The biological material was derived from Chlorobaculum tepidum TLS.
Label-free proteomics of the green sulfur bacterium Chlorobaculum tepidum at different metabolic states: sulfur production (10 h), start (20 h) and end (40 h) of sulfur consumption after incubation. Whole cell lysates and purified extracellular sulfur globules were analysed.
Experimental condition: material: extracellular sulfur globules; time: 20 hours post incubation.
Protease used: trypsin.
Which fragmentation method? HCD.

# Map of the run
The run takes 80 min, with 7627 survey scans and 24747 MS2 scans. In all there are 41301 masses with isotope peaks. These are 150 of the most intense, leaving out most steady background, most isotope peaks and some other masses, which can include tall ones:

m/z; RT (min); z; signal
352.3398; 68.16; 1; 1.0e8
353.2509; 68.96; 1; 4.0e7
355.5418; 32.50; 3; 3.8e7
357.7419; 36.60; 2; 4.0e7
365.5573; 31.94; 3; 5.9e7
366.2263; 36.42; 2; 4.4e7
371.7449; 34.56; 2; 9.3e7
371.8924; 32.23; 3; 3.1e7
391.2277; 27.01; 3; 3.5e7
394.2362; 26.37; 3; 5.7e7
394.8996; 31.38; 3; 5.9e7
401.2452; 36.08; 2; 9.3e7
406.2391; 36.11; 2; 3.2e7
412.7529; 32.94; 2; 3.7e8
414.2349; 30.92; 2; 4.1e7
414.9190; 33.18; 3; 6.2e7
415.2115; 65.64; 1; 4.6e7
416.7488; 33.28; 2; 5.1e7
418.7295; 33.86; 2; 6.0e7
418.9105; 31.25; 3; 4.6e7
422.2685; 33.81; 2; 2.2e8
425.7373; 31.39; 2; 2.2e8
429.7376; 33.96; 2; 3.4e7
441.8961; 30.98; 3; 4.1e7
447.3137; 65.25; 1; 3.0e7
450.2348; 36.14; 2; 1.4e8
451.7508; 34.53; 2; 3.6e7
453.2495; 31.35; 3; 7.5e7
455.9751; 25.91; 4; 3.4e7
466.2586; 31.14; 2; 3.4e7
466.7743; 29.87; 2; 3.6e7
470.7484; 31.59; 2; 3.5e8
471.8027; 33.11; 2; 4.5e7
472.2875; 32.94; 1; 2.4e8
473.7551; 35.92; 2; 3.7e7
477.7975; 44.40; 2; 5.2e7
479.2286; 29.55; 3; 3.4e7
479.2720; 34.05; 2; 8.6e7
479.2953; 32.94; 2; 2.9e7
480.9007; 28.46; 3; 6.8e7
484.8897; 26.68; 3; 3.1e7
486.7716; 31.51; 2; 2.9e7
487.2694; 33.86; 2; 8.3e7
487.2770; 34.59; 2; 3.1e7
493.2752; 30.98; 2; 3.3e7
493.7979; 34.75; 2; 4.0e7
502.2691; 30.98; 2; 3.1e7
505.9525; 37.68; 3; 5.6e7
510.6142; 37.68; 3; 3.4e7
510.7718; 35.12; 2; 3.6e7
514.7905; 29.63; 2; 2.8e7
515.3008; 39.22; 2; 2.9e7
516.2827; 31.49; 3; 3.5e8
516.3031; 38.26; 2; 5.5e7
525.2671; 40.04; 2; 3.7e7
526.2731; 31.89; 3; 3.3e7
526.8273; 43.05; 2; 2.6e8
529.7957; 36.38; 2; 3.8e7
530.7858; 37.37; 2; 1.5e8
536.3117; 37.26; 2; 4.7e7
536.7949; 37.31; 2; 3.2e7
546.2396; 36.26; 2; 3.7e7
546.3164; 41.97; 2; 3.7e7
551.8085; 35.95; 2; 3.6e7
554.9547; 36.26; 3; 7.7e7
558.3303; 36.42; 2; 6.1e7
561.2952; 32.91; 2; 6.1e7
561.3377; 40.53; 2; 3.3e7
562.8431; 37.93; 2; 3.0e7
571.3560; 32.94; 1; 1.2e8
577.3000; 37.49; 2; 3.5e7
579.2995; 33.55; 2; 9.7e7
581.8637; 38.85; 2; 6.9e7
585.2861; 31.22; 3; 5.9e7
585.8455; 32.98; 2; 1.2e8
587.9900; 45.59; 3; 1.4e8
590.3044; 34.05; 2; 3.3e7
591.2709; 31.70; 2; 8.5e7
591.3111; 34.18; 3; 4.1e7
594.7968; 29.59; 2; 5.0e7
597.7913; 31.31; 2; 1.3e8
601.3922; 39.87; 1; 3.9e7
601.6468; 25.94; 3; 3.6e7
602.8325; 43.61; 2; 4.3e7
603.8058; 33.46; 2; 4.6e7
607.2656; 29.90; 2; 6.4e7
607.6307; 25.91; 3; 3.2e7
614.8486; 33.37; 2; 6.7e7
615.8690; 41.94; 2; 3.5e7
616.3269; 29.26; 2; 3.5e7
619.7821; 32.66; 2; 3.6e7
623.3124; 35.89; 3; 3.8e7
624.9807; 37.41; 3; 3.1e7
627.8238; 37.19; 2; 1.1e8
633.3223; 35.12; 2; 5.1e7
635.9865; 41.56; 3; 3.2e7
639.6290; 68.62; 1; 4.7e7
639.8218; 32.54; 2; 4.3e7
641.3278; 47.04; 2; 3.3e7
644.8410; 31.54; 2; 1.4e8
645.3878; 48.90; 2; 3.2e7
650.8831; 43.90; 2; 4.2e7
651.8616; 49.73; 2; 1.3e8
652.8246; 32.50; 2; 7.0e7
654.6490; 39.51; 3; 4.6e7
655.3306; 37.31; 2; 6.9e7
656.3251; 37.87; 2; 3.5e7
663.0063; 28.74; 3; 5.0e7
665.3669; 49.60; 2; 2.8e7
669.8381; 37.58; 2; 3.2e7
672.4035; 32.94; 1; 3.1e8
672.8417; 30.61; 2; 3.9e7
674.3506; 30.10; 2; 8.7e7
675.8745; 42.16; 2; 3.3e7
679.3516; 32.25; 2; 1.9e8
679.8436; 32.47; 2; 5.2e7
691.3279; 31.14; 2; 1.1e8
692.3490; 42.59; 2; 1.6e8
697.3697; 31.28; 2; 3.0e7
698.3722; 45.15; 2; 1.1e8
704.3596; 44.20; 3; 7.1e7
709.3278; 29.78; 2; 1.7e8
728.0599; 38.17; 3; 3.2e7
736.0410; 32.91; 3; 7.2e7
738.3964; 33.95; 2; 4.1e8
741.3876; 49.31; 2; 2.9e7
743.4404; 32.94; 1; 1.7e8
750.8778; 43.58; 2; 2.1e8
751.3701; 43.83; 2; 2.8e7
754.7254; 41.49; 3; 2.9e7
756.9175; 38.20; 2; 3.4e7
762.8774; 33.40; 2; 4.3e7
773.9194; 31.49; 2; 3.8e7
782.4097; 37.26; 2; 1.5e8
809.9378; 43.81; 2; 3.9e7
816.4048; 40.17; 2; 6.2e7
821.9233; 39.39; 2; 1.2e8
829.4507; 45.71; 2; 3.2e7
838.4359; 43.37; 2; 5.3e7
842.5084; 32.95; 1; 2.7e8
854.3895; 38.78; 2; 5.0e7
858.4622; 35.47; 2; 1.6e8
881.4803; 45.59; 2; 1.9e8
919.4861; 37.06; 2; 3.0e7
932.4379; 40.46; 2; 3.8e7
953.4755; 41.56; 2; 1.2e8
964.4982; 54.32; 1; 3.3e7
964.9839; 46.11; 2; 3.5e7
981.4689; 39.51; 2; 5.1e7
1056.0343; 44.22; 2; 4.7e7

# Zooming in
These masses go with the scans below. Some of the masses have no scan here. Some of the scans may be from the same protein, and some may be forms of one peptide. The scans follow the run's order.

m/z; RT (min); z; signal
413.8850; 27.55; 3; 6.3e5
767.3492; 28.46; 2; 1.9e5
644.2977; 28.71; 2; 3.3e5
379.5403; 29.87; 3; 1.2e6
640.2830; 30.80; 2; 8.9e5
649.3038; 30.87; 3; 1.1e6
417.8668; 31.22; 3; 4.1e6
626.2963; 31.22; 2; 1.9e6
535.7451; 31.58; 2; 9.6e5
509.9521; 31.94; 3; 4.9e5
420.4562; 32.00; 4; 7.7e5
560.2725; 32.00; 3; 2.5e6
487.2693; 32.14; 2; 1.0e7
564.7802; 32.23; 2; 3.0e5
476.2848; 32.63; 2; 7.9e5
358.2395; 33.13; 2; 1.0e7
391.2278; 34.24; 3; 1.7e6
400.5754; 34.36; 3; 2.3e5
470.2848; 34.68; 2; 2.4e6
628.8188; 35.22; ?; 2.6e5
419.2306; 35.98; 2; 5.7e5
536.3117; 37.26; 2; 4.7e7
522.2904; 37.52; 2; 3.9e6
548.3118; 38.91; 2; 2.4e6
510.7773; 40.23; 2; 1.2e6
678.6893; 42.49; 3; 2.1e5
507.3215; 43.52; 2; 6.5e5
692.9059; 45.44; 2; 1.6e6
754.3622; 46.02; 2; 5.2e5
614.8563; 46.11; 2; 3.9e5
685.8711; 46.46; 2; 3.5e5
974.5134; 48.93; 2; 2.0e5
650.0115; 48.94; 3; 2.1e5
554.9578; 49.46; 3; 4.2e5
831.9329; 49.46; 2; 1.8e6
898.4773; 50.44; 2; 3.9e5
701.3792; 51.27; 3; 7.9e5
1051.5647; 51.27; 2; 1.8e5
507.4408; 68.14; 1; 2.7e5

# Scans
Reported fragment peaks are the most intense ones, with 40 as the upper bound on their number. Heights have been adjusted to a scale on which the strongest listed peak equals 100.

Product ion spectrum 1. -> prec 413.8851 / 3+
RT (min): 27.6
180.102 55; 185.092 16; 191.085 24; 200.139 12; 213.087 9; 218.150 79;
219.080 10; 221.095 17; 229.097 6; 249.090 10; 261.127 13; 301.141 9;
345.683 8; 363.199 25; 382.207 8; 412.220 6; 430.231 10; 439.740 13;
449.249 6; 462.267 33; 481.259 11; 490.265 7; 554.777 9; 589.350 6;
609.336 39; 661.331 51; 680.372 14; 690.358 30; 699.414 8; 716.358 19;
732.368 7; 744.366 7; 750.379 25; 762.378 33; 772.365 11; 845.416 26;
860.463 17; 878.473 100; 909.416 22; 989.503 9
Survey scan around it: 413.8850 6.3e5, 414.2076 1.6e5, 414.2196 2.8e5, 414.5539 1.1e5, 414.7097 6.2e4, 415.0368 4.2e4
Peak annotations: nothing assigned
Potential peptides: unidentified

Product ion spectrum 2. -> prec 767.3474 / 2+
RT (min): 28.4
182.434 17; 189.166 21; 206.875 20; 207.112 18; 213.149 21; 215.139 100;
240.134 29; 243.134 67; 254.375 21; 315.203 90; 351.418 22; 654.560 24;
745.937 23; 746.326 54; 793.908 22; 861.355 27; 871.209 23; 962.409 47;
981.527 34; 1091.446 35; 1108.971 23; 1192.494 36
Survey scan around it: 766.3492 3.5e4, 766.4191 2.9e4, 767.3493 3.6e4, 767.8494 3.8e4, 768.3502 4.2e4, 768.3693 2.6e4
Peak annotations: 315.203 (y3), 746.326 (y8), 861.355 (y9), 962.409 (y10), 1091.446 (y11), 1192.494 (y12), 243.134 (b2), 215.139 (a2)
Potential peptides:
1. ELVTETDGSGDDPAK: near certain

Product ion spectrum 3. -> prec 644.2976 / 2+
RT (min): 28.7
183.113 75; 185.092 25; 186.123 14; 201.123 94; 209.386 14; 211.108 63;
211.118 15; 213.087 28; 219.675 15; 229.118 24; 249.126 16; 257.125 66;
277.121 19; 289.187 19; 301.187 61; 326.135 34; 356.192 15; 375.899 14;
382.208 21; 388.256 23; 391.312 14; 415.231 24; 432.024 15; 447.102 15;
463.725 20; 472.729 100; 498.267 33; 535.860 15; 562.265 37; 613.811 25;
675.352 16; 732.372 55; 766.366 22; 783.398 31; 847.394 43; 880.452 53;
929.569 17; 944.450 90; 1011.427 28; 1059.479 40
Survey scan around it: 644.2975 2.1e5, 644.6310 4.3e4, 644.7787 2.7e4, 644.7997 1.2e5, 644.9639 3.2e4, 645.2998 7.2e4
Peak annotations: 301.187 (y3), 415.231 (y4), 562.265 (y5), 675.352 (y6), 732.372 (y7), 847.394 (y8), 944.450 (y9), 472.729 (y9(2+)), 1059.479 (y10), 229.118 (b2), 186.123 (y2-H2O), 498.267 (y5-CH4SO), 783.398 (y8-CH4SO), 880.452 (y9-CH4SO), 463.725 (y9-H2O(2+)), 211.108 (b2-H2O), 326.135 (b3-H2O), 201.123 (a2), 185.092 (internal DP-CO), 213.087 (internal DP)
Potential peptides:
1. EVDPDGIM[Oxidation]NPGK: near certain

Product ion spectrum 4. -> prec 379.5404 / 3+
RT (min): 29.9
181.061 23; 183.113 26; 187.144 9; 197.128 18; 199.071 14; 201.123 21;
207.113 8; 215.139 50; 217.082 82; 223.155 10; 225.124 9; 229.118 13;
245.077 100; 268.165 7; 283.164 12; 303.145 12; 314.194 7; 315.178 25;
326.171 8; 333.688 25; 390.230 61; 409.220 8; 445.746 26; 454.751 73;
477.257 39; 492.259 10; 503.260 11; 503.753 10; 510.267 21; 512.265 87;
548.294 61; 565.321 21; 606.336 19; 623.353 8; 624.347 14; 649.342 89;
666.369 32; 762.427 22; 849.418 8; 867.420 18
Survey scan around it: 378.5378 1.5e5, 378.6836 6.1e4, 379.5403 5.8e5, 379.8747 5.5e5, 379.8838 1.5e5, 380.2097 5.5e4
Peak annotations: 565.321 (y4), 283.164 (y4(2+)), 666.369 (y5), 333.688 (y5(2+)), 390.230 (y6(2+)), 454.751 (y7(2+)), 512.265 (y8(2+)), 229.118 (b2), 314.194 (y2-NH3), 477.257 (y3-NH3), 548.294 (y4-NH3), 649.342 (y5-NH3), 762.427 (y6-NH3), 445.746 (y7-H2O(2+)), 503.260 (y8-H2O(2+)), 503.753 (y8-NH3(2+)), 201.123 (a2), 187.144 (internal LT-CO), 197.128 (internal LT-H2O), 215.139 (internal LT), 217.082 (internal DE-CO), 245.077 (internal DE), 492.259 (internal TAYR)
Potential peptides:
1. IDELTAYRR: near certain

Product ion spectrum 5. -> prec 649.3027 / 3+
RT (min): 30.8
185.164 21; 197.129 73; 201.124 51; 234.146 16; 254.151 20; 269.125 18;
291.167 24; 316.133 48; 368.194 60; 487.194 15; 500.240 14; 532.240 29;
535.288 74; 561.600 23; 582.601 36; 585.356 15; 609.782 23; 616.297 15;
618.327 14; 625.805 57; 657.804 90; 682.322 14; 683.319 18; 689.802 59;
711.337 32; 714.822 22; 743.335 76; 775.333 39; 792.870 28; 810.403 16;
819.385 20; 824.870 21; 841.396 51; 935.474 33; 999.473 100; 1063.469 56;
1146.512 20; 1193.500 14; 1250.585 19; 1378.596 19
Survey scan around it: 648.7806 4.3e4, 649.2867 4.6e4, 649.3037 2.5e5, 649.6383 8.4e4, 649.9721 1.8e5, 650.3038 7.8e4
Peak annotations: 234.146 (y2), 291.167 (y3), 535.288 (y5), 1063.469 (y9), 532.240 (y9(2+)), 1378.596 (y12), 689.802 (y12(2+)), 775.333 (y14(2+)), 824.870 (y15(2+)), 582.601 (y16(3+)), 201.124 (b2), 1146.512 (y10-CH4SO), 657.804 (y12-CH4SO(2+)), 743.335 (y14-CH4SO(2+)), 792.870 (y15-CH4SO(2+)), 254.151 (internal PVG), 269.125 (internal GNP), 316.133 (internal PAM[Oxidation]), 368.194 (internal PVGN)
Potential peptides:
1. VTPVGNPAM[Oxidation]PMHM[Dioxidation]PFGSK: long shot
2. VTPVGNPAM[Oxidation]PM[Dioxidation]HMPFGSK: long shot

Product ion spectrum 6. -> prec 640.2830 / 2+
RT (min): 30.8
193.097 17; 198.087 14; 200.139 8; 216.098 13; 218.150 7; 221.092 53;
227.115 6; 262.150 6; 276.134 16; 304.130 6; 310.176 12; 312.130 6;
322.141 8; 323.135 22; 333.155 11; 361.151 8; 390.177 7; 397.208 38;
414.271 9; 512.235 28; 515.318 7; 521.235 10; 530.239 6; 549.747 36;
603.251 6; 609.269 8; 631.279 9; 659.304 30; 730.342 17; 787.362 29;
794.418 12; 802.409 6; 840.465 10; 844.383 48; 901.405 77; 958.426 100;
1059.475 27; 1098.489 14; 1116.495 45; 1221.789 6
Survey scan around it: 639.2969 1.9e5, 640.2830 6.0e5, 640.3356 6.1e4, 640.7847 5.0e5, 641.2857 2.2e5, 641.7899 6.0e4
Peak annotations: 310.176 (y2), 397.208 (y3), 512.235 (y4), 659.304 (y5), 730.342 (y6), 787.362 (y7), 844.383 (y8), 901.405 (y9), 958.426 (y10), 1059.475 (y11), 530.239 (y11(2+)), 1116.495 (y12), 221.092 (b2), 322.141 (b3), 521.235 (y11-H2O(2+)), 1098.489 (y12-H2O), 549.747 (y12-H2O(2+)), 304.130 (b3-H2O), 361.151 (b4-H2O), 603.251 (b8-H2O), 193.097 (a2), 631.279 (prec-H2O(2+)), 198.087 (internal GTG-H2O), 216.098 (internal GTG), 276.134 (internal GAF), 333.155 (internal GGAF)
Potential peptides:
1. YGTGGGGAFDSYK: near certain

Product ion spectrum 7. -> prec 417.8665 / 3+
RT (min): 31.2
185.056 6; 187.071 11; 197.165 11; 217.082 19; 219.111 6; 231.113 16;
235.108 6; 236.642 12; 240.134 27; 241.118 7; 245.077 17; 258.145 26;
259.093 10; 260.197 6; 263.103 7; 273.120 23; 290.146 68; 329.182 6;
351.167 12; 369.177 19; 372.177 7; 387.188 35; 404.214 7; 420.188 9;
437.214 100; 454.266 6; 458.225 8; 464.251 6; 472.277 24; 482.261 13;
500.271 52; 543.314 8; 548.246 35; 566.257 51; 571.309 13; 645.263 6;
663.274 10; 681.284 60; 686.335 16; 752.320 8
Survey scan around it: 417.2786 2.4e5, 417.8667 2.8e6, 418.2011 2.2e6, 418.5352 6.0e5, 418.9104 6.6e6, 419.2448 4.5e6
Peak annotations: 290.146 (y2), 437.214 (y3), 219.111 (y3(2+)), 566.257 (y4), 681.284 (y5), 752.320 (y6), 258.145 (b2), 387.188 (b3), 500.271 (b4), 571.309 (b5), 686.335 (b6), 273.120 (y2-NH3), 420.188 (y3-NH3), 548.246 (y4-H2O), 663.274 (y5-H2O), 240.134 (b2-H2O), 241.118 (b2-NH3), 369.177 (b3-H2O), 482.261 (b4-H2O), 472.277 (a4), 543.314 (a5), 187.071 (internal AD), 217.082 (internal DE-CO), 235.108 (internal FD-CO), 245.077 (internal DE), 259.093 (internal EE), 263.103 (internal FD), 372.177 (internal EEI)
Potential peptides:
1. KEEIADEFDR: near certain

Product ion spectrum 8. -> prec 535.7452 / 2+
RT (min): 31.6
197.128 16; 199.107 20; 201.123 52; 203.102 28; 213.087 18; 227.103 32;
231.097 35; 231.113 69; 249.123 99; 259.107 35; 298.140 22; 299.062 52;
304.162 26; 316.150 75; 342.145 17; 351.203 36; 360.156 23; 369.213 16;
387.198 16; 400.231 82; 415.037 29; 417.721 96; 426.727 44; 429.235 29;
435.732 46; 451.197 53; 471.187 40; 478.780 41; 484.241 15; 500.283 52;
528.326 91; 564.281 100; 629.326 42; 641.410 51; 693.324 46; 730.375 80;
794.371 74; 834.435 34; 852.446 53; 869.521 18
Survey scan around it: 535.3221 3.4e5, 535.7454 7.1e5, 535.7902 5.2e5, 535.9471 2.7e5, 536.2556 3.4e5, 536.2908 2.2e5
Peak annotations: 304.162 (y2), 451.197 (y3), 564.281 (y4), 693.324 (y5), 794.371 (y6), 387.198 (y3-CH4SO), 500.283 (y4-CH4SO), 629.326 (y5-CH4SO), 730.375 (y6-CH4SO), 259.107 (b2-H2O), 360.156 (b3-H2O), 249.123 (a2)
Potential peptides:
1. EFTELM[Oxidation]ER: near certain

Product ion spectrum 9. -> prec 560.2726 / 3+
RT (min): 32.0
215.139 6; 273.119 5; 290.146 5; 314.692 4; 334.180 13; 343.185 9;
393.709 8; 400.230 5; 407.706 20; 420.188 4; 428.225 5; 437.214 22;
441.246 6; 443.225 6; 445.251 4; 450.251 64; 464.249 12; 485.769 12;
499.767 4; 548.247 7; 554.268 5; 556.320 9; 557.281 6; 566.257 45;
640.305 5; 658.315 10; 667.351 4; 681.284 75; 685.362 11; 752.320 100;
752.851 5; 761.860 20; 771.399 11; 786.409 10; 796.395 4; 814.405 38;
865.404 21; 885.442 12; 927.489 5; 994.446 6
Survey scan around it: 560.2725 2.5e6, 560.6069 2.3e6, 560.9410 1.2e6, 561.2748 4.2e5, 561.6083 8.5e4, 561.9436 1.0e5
Compared with scan 7, this peptide measures about 427.22 Da heavier. Recurring here: scan 7's y2, y3, y4, y5 and y6. Shifted by that mass: scan 7's b2 to 685.362 (b6 here), b3 to 814.405 (b7 here), b4 to 927.489 (b8 here).
Peak annotations: 290.146 (y2), 437.214 (y3), 566.257 (y4), 681.284 (y5), 752.320 (y6), 865.404 (y7), 994.446 (y8), 761.860 (y12(2+)), 428.225 (b4), 556.320 (b5), 685.362 (b6), 343.185 (b6(2+)), 814.405 (b7), 407.706 (b7(2+)), 927.489 (b8), 464.249 (b8(2+)), 499.767 (b9(2+)), 557.281 (b10(2+)), 752.851 (b13(2+)), 273.119 (y2-NH3), 420.188 (y3-NH3), 548.247 (y4-H2O), 667.351 (b6-H2O), 334.180 (b6-H2O(2+)), 796.395 (b7-H2O), 400.230 (a4), 786.409 (a7), 554.268 (prec-H2O(3+))
Potential peptides:
1. GVDRKEEIADEFDR: near certain

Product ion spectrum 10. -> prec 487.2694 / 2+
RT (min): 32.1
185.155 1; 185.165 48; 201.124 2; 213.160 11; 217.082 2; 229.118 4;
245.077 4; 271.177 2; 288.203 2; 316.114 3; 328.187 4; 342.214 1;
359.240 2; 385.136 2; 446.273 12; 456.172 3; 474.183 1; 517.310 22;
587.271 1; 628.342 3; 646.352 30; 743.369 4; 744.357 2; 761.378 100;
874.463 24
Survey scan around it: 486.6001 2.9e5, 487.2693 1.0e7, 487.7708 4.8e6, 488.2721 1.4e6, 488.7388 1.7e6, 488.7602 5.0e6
Peak annotations: 288.203 (y2), 359.240 (y3), 446.273 (y4), 517.310 (y5), 646.352 (y6), 761.378 (y7), 874.463 (y8), 213.160 (b2), 328.187 (b3), 271.177 (y2-NH3), 342.214 (y3-NH3), 628.342 (y6-H2O), 743.369 (y7-H2O), 744.357 (y7-NH3), 185.165 (a2), 201.124 (internal LD-CO), 217.082 (internal DE-CO), 229.118 (internal LD), 245.077 (internal DE), 316.114 (internal DEA)
Potential peptides:
1. VLDEASALR: near certain

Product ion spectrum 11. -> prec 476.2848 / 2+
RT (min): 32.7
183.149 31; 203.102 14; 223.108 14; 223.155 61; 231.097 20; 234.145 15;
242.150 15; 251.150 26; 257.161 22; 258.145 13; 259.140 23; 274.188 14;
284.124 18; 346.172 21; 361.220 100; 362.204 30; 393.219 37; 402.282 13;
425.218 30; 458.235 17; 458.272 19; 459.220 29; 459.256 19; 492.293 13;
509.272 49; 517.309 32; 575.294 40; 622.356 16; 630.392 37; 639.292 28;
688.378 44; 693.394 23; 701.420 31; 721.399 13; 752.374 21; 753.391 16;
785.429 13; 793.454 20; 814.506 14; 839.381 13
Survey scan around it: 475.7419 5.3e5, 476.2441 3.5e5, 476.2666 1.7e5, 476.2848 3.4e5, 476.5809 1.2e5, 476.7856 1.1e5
Peak annotations: 701.420 (y7), 814.506 (y8), 251.150 (b2), 492.293 (b5), 258.145 (y2-H2O), 223.155 (a2)
Potential peptides:
1. HIAVALAEK: near certain

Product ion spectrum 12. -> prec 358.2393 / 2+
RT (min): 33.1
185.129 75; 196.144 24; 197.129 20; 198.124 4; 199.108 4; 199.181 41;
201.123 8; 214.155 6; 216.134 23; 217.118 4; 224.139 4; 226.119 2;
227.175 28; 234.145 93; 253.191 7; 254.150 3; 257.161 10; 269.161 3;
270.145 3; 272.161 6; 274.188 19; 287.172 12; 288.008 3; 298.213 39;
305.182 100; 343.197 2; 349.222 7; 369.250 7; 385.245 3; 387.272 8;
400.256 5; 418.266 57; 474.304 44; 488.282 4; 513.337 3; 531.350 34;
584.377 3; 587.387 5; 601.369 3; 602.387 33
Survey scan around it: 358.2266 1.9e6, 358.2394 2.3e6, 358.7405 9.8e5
Peak annotations: 234.145 (y2), 305.182 (y3), 418.266 (y4), 531.350 (y5), 602.387 (y6), 185.129 (b2), 298.213 (b3), 216.134 (y2-H2O), 217.118 (y2-NH3), 287.172 (y3-H2O), 400.256 (y4-H2O), 201.123 (y4-NH3(2+)), 513.337 (y5-H2O), 584.377 (y6-H2O), 199.181 (internal II-CO), 227.175 (internal II), 254.150 (internal IAS-H2O), 272.161 (internal IAS), 369.250 (internal AIIA), 385.245 (internal IIAS)
Potential peptides:
1. LAIIASK: near certain

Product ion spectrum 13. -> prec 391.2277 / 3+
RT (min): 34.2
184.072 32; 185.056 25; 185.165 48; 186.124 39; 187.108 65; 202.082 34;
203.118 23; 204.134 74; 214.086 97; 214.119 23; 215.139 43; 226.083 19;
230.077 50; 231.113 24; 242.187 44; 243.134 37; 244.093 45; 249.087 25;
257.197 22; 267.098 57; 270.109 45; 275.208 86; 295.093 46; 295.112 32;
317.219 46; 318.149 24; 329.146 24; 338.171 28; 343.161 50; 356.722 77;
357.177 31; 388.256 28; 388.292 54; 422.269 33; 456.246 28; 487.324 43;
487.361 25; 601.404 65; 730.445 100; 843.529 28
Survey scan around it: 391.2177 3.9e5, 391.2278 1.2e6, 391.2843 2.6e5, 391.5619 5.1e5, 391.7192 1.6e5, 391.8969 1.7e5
Peak annotations: 275.208 (y2), 388.292 (y3), 487.361 (y4), 601.404 (y5), 730.445 (y6), 843.529 (y7), 422.269 (y7(2+)), 230.077 (b2), 329.146 (b3), 257.197 (y2-H2O), 356.722 (y6-H2O(2+)), 202.082 (a2), 343.161 (internal ENV), 357.177 (internal IEN), 456.246 (internal VIEN)
Potential peptides:
1. NDVIENVIKK: near certain

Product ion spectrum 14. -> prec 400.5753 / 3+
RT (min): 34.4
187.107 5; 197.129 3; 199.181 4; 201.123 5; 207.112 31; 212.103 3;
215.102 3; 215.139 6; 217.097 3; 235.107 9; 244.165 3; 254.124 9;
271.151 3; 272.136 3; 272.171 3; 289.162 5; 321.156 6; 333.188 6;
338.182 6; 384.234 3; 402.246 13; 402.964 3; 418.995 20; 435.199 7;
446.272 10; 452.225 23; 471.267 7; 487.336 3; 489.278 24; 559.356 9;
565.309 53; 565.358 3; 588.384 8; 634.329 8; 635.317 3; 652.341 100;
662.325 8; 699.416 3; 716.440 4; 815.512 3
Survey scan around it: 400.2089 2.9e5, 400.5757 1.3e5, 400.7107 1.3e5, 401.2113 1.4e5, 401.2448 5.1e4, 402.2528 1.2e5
Peak annotations: 487.336 (y4), 588.384 (y5), 716.440 (y6), 815.512 (y7), 699.416 (y6-NH3)
Potential peptides:
1. GIVDVQTIARK: very likely

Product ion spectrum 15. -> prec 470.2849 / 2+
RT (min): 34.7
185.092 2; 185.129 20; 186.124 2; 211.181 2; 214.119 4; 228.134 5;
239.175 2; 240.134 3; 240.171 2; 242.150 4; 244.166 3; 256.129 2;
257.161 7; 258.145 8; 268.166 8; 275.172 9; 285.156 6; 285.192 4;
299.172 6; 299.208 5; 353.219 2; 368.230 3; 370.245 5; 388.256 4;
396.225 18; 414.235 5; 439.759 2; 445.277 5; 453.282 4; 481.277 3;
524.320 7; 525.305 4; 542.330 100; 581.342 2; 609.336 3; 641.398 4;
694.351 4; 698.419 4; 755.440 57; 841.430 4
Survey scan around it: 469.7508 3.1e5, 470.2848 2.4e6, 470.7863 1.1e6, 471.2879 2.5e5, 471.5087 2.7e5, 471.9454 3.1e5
Peak annotations: 275.172 (y2), 388.256 (y3), 445.277 (y4), 542.330 (y5), 641.398 (y6), 698.419 (y7), 755.440 (y8), 185.129 (b2), 242.150 (b3), 299.172 (b4), 257.161 (y2-H2O), 258.145 (y2-NH3), 370.245 (y3-H2O), 525.305 (y5-NH3), 214.119 (internal GGV), 228.134 (internal LGG), 268.166 (internal PGL), 396.225 (internal PGLQ)
Potential peptides:
1. ALGGVPGLQK: near certain

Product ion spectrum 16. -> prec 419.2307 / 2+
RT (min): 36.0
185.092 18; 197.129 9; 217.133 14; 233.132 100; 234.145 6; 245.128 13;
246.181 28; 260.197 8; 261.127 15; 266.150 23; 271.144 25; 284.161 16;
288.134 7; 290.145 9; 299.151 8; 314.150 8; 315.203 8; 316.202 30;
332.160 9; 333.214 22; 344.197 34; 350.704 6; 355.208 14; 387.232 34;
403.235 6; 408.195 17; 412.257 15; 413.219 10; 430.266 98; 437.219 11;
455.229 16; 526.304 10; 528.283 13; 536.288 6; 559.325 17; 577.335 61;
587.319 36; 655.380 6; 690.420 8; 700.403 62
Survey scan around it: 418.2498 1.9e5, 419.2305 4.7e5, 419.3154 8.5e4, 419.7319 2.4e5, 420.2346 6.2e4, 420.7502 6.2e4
Peak annotations: 246.181 (y2), 333.214 (y3), 430.266 (y4), 577.335 (y5), 690.420 (y6), 261.127 (b2), 408.195 (b3), 315.203 (y3-H2O), 412.257 (y4-H2O), 559.325 (y5-H2O), 197.129 (b2-CH4SO), 344.197 (b3-CH4SO), 528.283 (b5-CH4SO), 233.132 (a2), 387.232 (prec-CH4SO(2+)), 185.092 (internal PS), 217.133 (internal FP-CO), 245.128 (internal FP), 266.150 (internal PSV-H2O), 284.161 (internal PSV), 314.150 (internal FPS-H2O), 332.160 (internal FPS)
Potential peptides:
1. M[Oxidation]IFPSVK: near certain

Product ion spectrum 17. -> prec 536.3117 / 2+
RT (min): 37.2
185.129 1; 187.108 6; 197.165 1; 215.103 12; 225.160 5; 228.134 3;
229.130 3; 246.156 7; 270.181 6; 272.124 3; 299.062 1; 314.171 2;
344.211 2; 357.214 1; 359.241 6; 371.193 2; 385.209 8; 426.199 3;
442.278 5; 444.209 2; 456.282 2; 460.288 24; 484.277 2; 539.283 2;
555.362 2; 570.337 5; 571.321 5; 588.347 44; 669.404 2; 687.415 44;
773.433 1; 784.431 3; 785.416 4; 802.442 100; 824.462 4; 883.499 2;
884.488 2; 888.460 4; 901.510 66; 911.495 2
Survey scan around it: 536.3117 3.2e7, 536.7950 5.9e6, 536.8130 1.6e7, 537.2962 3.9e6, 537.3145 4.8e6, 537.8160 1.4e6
Compared with scan 14, the neutral mass is about 128.10 Da lighter. Moved by the same mass: that scan's y4 to 359.241 (y3 here), y5 to 460.288 (y4 here), y6 to 588.347 (y5 here), y7 to 687.415 (y6 here).
Peak annotations: 246.156 (y2), 359.241 (y3), 460.288 (y4), 588.347 (y5), 687.415 (y6), 344.211 (y6(2+)), 802.442 (y7), 901.510 (y8), 270.181 (b3), 385.209 (b4), 484.277 (b5), 229.130 (y2-NH3), 442.278 (y4-H2O), 570.337 (y5-H2O), 571.321 (y5-NH3), 669.404 (y6-H2O), 784.431 (y7-H2O), 785.416 (y7-NH3), 883.499 (y8-H2O), 884.488 (y8-NH3), 357.214 (a4), 456.282 (a5), 187.108 (internal VD-CO), 215.103 (internal VD), 228.134 (internal VQ), 314.171 (internal VDV), 444.209 (internal DVQT)
Potential peptides:
1. GIVDVQTIAR: near certain
Likely also present: AIDAM[Oxidation]IPIGR (2+), giving 185.129 (b2), 371.193 (b4), 555.362 (y5), 773.433 (y7), 888.460 (y8)

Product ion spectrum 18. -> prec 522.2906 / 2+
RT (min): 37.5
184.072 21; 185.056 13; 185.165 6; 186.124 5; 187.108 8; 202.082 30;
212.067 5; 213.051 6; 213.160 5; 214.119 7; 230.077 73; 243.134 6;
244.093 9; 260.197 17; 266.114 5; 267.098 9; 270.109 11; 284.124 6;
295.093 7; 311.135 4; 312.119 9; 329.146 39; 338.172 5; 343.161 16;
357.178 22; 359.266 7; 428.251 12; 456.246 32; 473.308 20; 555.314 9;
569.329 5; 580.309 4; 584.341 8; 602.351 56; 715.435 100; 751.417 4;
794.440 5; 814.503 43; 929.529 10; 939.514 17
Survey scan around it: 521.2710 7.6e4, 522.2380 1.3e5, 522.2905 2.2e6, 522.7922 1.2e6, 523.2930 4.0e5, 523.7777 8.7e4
Relative to scan 13, this peptide measures about 128.09 Da lighter. The peaks in common include that scan's b2 and b3. Moved by the same mass: that scan's y3 to 260.197 (y2 here), y4 to 359.266 (y3 here), y5 to 473.308 (y4 here), y6 to 602.351 (y5 here), y7 to 715.435 (y6 here).
Peak annotations: 260.197 (y2), 359.266 (y3), 473.308 (y4), 602.351 (y5), 715.435 (y6), 814.503 (y7), 929.529 (y8), 230.077 (b2), 329.146 (b3), 584.341 (y5-H2O), 212.067 (b2-H2O), 213.051 (b2-NH3), 311.135 (b3-H2O), 312.119 (b3-NH3), 202.082 (a2), 185.165 (internal VI-CO), 186.124 (internal NV-CO), 213.160 (internal VI), 214.119 (internal NV), 243.134 (internal IE), 244.093 (internal EN), 343.161 (internal ENV), 357.178 (internal IEN), 456.246 (internal VIEN)
Potential peptides:
1. NDVIENVIK: near certain

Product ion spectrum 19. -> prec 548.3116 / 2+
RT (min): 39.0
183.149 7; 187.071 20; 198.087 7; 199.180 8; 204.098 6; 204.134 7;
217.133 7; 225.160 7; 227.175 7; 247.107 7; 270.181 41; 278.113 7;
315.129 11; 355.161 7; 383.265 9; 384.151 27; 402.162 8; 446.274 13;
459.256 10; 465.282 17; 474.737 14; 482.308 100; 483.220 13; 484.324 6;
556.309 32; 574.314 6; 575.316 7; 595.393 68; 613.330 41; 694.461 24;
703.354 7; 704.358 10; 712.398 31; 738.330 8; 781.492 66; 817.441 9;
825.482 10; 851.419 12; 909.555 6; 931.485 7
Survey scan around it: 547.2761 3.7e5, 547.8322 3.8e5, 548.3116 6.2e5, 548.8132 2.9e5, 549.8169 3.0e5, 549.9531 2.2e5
Peak annotations: 482.308 (y4), 595.393 (y5), 694.461 (y6), 781.492 (y7), 909.555 (y8), 187.071 (b2), 315.129 (b3), 402.162 (b4), 465.282 (y4-NH3), 446.274 (y8-H2O(2+)), 384.151 (b4-H2O), 483.220 (b5-H2O)
Potential peptides:
1. DAQSVIPPLR: near certain

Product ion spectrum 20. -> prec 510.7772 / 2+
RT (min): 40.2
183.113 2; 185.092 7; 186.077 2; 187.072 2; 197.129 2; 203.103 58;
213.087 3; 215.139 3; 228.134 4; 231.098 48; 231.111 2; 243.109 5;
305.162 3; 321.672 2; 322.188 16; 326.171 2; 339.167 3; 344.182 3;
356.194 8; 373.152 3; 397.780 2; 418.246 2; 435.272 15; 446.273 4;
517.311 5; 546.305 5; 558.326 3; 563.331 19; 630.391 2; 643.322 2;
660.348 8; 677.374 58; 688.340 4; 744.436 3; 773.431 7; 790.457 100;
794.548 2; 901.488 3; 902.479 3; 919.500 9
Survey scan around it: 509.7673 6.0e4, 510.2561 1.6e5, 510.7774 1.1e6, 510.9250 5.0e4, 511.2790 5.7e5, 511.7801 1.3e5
Peak annotations: 322.188 (y2), 435.272 (y3), 563.331 (y4), 677.374 (y5), 790.457 (y6), 919.500 (y7), 231.098 (b2), 344.182 (b3), 305.162 (y2-NH3), 418.246 (y3-NH3), 546.305 (y4-NH3), 660.348 (y5-NH3), 773.431 (y6-NH3), 901.488 (y7-H2O), 902.479 (y7-NH3), 213.087 (b2-H2O), 326.171 (b3-H2O), 203.103 (a2), 228.134 (internal LN), 243.109 (internal NQ), 356.194 (internal LNQ)
Potential peptides:
1. TELNQLFR: near certain

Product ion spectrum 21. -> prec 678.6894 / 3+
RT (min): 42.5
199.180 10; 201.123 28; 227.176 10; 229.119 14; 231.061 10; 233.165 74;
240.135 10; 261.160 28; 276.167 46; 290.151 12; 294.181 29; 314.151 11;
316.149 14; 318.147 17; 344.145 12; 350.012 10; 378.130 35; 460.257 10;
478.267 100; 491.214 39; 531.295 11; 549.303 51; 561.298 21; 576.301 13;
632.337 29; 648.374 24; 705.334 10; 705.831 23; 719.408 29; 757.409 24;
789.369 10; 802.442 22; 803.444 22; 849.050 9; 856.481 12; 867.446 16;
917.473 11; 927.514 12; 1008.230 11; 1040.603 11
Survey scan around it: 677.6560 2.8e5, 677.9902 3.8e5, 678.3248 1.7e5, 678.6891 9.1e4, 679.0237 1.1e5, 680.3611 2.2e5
Peak annotations: 276.167 (y2), 561.298 (y5), 632.337 (y6), 802.442 (y8), 917.473 (y18(2+)), 201.123 (b2), 316.149 (b3), 803.444 (y8 13C)
Potential peptides:
1. SLDATLKEAGVM[Oxidation]GLAGIDTR: very likely

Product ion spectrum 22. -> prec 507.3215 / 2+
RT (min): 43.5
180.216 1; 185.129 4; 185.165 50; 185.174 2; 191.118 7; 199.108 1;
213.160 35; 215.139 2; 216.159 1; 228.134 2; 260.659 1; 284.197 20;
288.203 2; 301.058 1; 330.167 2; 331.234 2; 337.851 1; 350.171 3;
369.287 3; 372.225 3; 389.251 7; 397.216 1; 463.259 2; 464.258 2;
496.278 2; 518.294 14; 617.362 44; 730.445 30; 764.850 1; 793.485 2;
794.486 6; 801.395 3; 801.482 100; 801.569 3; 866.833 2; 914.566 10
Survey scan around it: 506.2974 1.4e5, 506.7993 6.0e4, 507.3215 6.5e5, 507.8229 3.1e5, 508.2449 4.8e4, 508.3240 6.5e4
Peak annotations: 288.203 (y2), 389.251 (y3), 518.294 (y4), 617.362 (y5), 730.445 (y6), 801.482 (y7), 914.566 (y8), 213.160 (b2), 284.197 (b3), 372.225 (y3-NH3), 185.165 (a2), 185.129 (internal LA), 215.139 (internal TL), 330.167 (internal VET)
Potential peptides:
1. VLAIVETLR: near certain

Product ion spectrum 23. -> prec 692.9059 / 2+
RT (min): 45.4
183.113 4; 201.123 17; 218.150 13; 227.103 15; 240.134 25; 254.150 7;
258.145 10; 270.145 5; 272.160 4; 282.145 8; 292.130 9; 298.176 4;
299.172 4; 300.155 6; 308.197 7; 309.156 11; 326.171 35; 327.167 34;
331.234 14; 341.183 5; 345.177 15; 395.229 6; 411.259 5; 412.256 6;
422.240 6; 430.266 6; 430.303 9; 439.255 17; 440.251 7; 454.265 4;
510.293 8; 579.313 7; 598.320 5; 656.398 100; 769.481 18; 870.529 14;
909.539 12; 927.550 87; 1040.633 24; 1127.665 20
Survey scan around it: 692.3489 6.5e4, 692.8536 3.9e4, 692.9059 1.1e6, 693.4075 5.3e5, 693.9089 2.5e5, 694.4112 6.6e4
Peak annotations: 218.150 (y2), 331.234 (y3), 430.303 (y4), 656.398 (y6), 769.481 (y7), 870.529 (y8), 927.550 (y9), 1040.633 (y10), 1127.665 (y11), 258.145 (b3), 345.177 (b4), 201.123 (y2-NH3), 909.539 (y9-H2O), 240.134 (b3-H2O), 327.167 (b4-H2O), 440.251 (b5-H2O), 598.320 (b7-H2O), 227.103 (internal PE), 254.150 (internal LGT-H2O), 272.160 (internal LGT), 326.171 (internal PEV), 439.255 (internal IPEV), 510.293 (internal PEVIA)
Potential peptides:
1. GSLSLGTIPEVIAK: near certain

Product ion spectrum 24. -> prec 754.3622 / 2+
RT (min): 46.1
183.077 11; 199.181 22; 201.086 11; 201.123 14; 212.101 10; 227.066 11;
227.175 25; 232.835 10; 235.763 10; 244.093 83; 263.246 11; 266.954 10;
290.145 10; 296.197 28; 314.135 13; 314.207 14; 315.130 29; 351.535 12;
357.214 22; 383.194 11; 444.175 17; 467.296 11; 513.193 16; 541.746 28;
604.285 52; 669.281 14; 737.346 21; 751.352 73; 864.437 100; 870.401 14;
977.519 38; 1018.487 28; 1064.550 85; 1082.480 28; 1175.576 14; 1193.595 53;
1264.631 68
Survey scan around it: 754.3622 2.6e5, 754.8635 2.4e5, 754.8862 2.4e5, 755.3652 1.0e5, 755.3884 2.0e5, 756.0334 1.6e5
Peak annotations: 290.145 (y2), 604.285 (y4), 751.352 (y5), 864.437 (y6), 977.519 (y7), 1064.550 (y8), 1193.595 (y9), 1264.631 (y10), 244.093 (b2), 315.130 (b3), 444.175 (b4), 1175.576 (y9-H2O), 227.066 (b2-NH3), 513.193 (b5-H2O), 183.077 (internal AE-H2O), 199.181 (internal IL-CO), 201.086 (internal AE), 201.123 (internal SI), 227.175 (internal IL), 296.197 (internal SIL-H2O), 314.207 (internal SIL)
Potential peptides:
1. DQAESILFWQDR: near certain

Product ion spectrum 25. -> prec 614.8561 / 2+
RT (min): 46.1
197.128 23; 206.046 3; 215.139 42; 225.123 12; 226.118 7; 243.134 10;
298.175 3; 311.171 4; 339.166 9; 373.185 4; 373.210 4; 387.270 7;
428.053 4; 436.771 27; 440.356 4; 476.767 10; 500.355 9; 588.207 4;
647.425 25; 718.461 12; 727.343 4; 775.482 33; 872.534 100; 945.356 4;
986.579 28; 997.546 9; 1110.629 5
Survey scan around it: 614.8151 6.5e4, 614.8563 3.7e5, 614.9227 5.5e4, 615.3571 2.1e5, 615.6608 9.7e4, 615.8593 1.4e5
Peak annotations: 387.270 (y3), 500.355 (y4), 647.425 (y5), 718.461 (y6), 775.482 (y7), 872.534 (y8), 436.771 (y8(2+)), 986.579 (y9), 243.134 (b2), 225.123 (b2-H2O), 339.166 (b3-H2O), 215.139 (a2), 226.118 (internal PGA), 373.185 (internal PGAF)
Potential peptides:
1. EINPGAFIIVR: near certain

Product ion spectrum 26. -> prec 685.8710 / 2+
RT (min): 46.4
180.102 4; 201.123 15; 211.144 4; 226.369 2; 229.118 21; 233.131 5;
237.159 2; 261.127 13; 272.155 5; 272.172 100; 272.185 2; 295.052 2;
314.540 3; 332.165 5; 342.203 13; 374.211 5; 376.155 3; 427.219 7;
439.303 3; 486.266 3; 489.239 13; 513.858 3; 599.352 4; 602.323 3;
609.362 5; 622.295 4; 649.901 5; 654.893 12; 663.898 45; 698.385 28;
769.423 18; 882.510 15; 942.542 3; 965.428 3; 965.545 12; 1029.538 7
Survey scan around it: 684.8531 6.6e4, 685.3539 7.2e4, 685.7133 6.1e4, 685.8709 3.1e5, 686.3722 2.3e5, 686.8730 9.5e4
Peak annotations: 272.172 (y2), 698.385 (y6), 769.423 (y7), 882.510 (y8), 1029.538 (y9), 229.118 (b2), 342.203 (b3), 489.239 (b4), 602.323 (b5), 965.545 (y9-CH4SO), 609.362 (b6-CH4SO), 201.123 (a2), 233.131 (internal IM[Oxidation]-CO), 261.127 (internal IM[Oxidation]), 332.165 (internal M[Oxidation]LA), 374.211 (internal LIM[Oxidation]), 427.219 (internal PTLD)
Potential peptides:
1. DLIM[Oxidation]LAPTLDPR: near certain

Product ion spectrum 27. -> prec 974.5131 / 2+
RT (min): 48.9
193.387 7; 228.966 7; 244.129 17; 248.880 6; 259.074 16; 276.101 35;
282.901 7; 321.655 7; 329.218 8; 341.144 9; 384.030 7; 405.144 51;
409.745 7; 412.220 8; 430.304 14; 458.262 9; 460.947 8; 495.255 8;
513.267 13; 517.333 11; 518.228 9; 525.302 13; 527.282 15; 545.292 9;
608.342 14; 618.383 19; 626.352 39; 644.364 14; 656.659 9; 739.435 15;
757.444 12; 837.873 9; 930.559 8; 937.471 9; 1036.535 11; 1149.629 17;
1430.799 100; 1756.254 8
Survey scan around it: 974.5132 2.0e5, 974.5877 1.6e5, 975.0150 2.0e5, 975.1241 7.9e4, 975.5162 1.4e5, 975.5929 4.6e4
Peak annotations: 937.471 (y8), 1036.535 (y9), 1149.629 (y10), 1430.799 (y13), 276.101 (b2), 405.144 (b3), 518.228 (b4), 259.074 (b2-NH3), 341.144 (b3-CH4SO), 244.129 (internal GSV)
Potential peptides:
1. M[Oxidation]QEIPAILVLENGSVYR: very likely

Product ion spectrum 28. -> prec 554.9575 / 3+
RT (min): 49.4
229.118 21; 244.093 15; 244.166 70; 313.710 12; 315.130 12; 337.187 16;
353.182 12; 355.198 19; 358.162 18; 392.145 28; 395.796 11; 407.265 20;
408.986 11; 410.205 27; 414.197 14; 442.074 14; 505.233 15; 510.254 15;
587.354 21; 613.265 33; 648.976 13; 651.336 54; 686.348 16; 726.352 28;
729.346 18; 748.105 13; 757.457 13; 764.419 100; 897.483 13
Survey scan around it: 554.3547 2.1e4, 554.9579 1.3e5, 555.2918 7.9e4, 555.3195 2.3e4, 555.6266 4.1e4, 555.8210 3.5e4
Peak annotations: 407.265 (y3), 651.336 (y5), 764.419 (y6), 414.197 (b4), 729.346 (b7), 510.254 (b5-NH3), 315.130 (internal ADQ), 358.162 (internal LDE), 392.145 (internal DEF), 505.233 (internal LDEF)
Potential peptides:
1. VADQISDAVLDEFIK: very likely

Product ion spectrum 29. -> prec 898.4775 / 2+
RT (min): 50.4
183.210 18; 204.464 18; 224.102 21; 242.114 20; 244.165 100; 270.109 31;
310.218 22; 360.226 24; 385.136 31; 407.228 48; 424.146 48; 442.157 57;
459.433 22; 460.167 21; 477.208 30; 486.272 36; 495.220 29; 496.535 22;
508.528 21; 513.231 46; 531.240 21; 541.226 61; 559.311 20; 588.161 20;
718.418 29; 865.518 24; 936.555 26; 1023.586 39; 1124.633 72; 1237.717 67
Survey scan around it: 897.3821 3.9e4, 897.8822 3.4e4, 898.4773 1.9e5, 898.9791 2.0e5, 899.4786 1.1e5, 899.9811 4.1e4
Peak annotations: 244.165 (y2), 407.228 (y3), 865.518 (y7), 936.555 (y8), 1023.586 (y9), 1124.633 (y10), 1237.717 (y11), 460.167 (b5), 270.109 (b3-H2O), 385.136 (b4-H2O), 442.157 (b5-H2O), 541.226 (b6-H2O), 360.226 (internal FVL)
Potential peptides:
1. EGTDGVITSAVFVLYPK: near certain

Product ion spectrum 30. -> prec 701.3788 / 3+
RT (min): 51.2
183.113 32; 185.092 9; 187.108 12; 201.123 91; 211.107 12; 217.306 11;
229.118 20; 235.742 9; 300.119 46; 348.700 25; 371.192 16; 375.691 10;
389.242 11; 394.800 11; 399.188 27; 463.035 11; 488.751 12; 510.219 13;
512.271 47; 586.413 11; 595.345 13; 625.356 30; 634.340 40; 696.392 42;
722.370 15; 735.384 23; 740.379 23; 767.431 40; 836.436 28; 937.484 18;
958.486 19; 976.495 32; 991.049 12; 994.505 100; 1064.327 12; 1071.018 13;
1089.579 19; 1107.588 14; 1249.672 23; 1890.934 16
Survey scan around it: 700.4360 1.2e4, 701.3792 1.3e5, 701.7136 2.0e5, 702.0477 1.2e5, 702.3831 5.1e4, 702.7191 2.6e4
Peak annotations: 389.242 (y3), 634.340 (y6), 735.384 (y7), 836.436 (y8), 937.484 (y9), 994.505 (y10), 1107.588 (y11), 1249.672 (y13), 229.118 (b2), 740.379 (b7), 976.495 (y10-H2O), 488.751 (y10-H2O(2+)), 1089.579 (y11-H2O), 211.107 (b2-H2O), 510.219 (b5-H2O), 722.370 (b7-H2O), 201.123 (a2), 185.092 (internal PS), 300.119 (internal PSD), 399.188 (internal VPSD), 512.271 (internal PSDVL), 625.356 (internal PSDVLI)
Potential peptides:
1. EVPSDVLIAAIGTTTSSALEK: near certain

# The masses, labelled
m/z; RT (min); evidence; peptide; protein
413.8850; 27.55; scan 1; not assigned; -
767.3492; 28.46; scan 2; ELVTETDGSGDDPAK; Glutathione-regulated potassium-efflux system protein KefC, putative (Q8KEH3)
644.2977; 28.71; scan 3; EVDPDGIM[Oxidation]NPGK; Oxidoreductase, FAD-binding (Q8KDB5)
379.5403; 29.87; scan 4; IDELTAYRR; Oxidoreductase, FAD-binding (Q8KDB5)
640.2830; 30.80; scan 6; YGTGGGGAFDSYK; TonB C-terminal domain-containing protein (Q8KEQ1)
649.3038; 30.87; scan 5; VTPVGNPAM[Oxidation]PMHM[Dioxidation]PFGSK (only a guess); Peroxiredoxin family protein (Q8KE31), if the peptide is right
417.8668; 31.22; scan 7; KEEIADEFDR; metK
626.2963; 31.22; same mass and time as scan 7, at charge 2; KEEIADEFDR; metK
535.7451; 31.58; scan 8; EFTELM[Oxidation]ER; carA
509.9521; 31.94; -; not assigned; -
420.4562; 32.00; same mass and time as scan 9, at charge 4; GVDRKEEIADEFDR; metK
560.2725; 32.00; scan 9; GVDRKEEIADEFDR; metK
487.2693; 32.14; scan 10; VLDEASALR; C_GCAxxG_C_C family protein (Q8KEP4)
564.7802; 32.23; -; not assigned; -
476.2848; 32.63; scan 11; HIAVALAEK; Oxidoreductase, FAD-binding (Q8KDB5)
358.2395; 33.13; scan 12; LAIIASK; Peroxiredoxin family protein (Q8KE31)
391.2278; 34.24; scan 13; NDVIENVIKK; metK
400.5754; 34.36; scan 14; GIVDVQTIARK; metK
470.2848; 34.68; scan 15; ALGGVPGLQK; Oxidoreductase, FAD-binding (Q8KDB5)
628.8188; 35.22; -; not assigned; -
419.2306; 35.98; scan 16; M[Oxidation]IFPSVK; tyrS
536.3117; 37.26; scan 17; GIVDVQTIAR; metK
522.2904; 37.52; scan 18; NDVIENVIK; metK
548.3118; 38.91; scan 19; DAQSVIPPLR; Oxidoreductase, FAD-binding (Q8KDB5)
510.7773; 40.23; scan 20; TELNQLFR; Oxidoreductase, FAD-binding (Q8KDB5)
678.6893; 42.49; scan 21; SLDATLKEAGVM[Oxidation]GLAGIDTR; carA
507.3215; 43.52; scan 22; VLAIVETLR; Oxidoreductase, FAD-binding (Q8KDB5)
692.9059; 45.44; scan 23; GSLSLGTIPEVIAK; hemD
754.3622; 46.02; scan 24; DQAESILFWQDR; Oxidoreductase, FAD-binding (Q8KDB5)
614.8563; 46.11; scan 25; EINPGAFIIVR; Glutathione-regulated potassium-efflux system protein KefC, putative (Q8KEH3)
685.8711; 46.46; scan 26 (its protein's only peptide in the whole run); DLIM[Oxidation]LAPTLDPR; Serine esterase (Q8KBD2) (rests on one peptide)
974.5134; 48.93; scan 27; M[Oxidation]QEIPAILVLENGSVYR; carA
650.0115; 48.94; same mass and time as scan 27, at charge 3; M[Oxidation]QEIPAILVLENGSVYR; carA
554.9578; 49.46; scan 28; VADQISDAVLDEFIK; metK
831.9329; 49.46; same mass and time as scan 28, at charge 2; VADQISDAVLDEFIK; metK
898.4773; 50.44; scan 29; EGTDGVITSAVFVLYPK; Oxidoreductase, FAD-binding (Q8KDB5)
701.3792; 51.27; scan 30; EVPSDVLIAAIGTTTSSALEK; hemD
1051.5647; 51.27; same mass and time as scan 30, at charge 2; EVPSDVLIAAIGTTTSSALEK; hemD
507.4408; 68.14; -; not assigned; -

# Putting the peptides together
- Scans 2 and 25: 2 peptides of Glutathione-regulated potassium-efflux system protein KefC, putative (CT0716, Q8KEH3). These scans cover residues 521-531 and 592-606 of its 619 residues.
- Scans 3, 4, 11, 15, 19, 20, 22, 24 and 29: 9 peptides of Oxidoreductase, FAD-binding (CT1139, Q8KDB5). These scans cover residues 51-59, 315-341, 447-458, 563-570, 658-678, 864-873 and 1130-1138 of its 1160 residues.
- Scans 7, 9, 13, 14, 17, 18 and 28: 7 peptides of S-adenosylmethionine synthase (metK, Q8KEG7). These scans cover residues 21-35, 63-73, 108-121 and 217-226 of its 404 residues.
- Scans 8, 21 and 27: 3 peptides of Carbamoyl phosphate synthase small chain (carA, Q8KGA2). These scans cover residues 1-17, 98-117 and 356-363 of its 366 residues.
- Scans 23 and 30: 2 peptides of Uroporphyrinogen-III synthase (hemD, Q8KCJ3). These scans cover residues 132-145 and 200-220 of its 246 residues.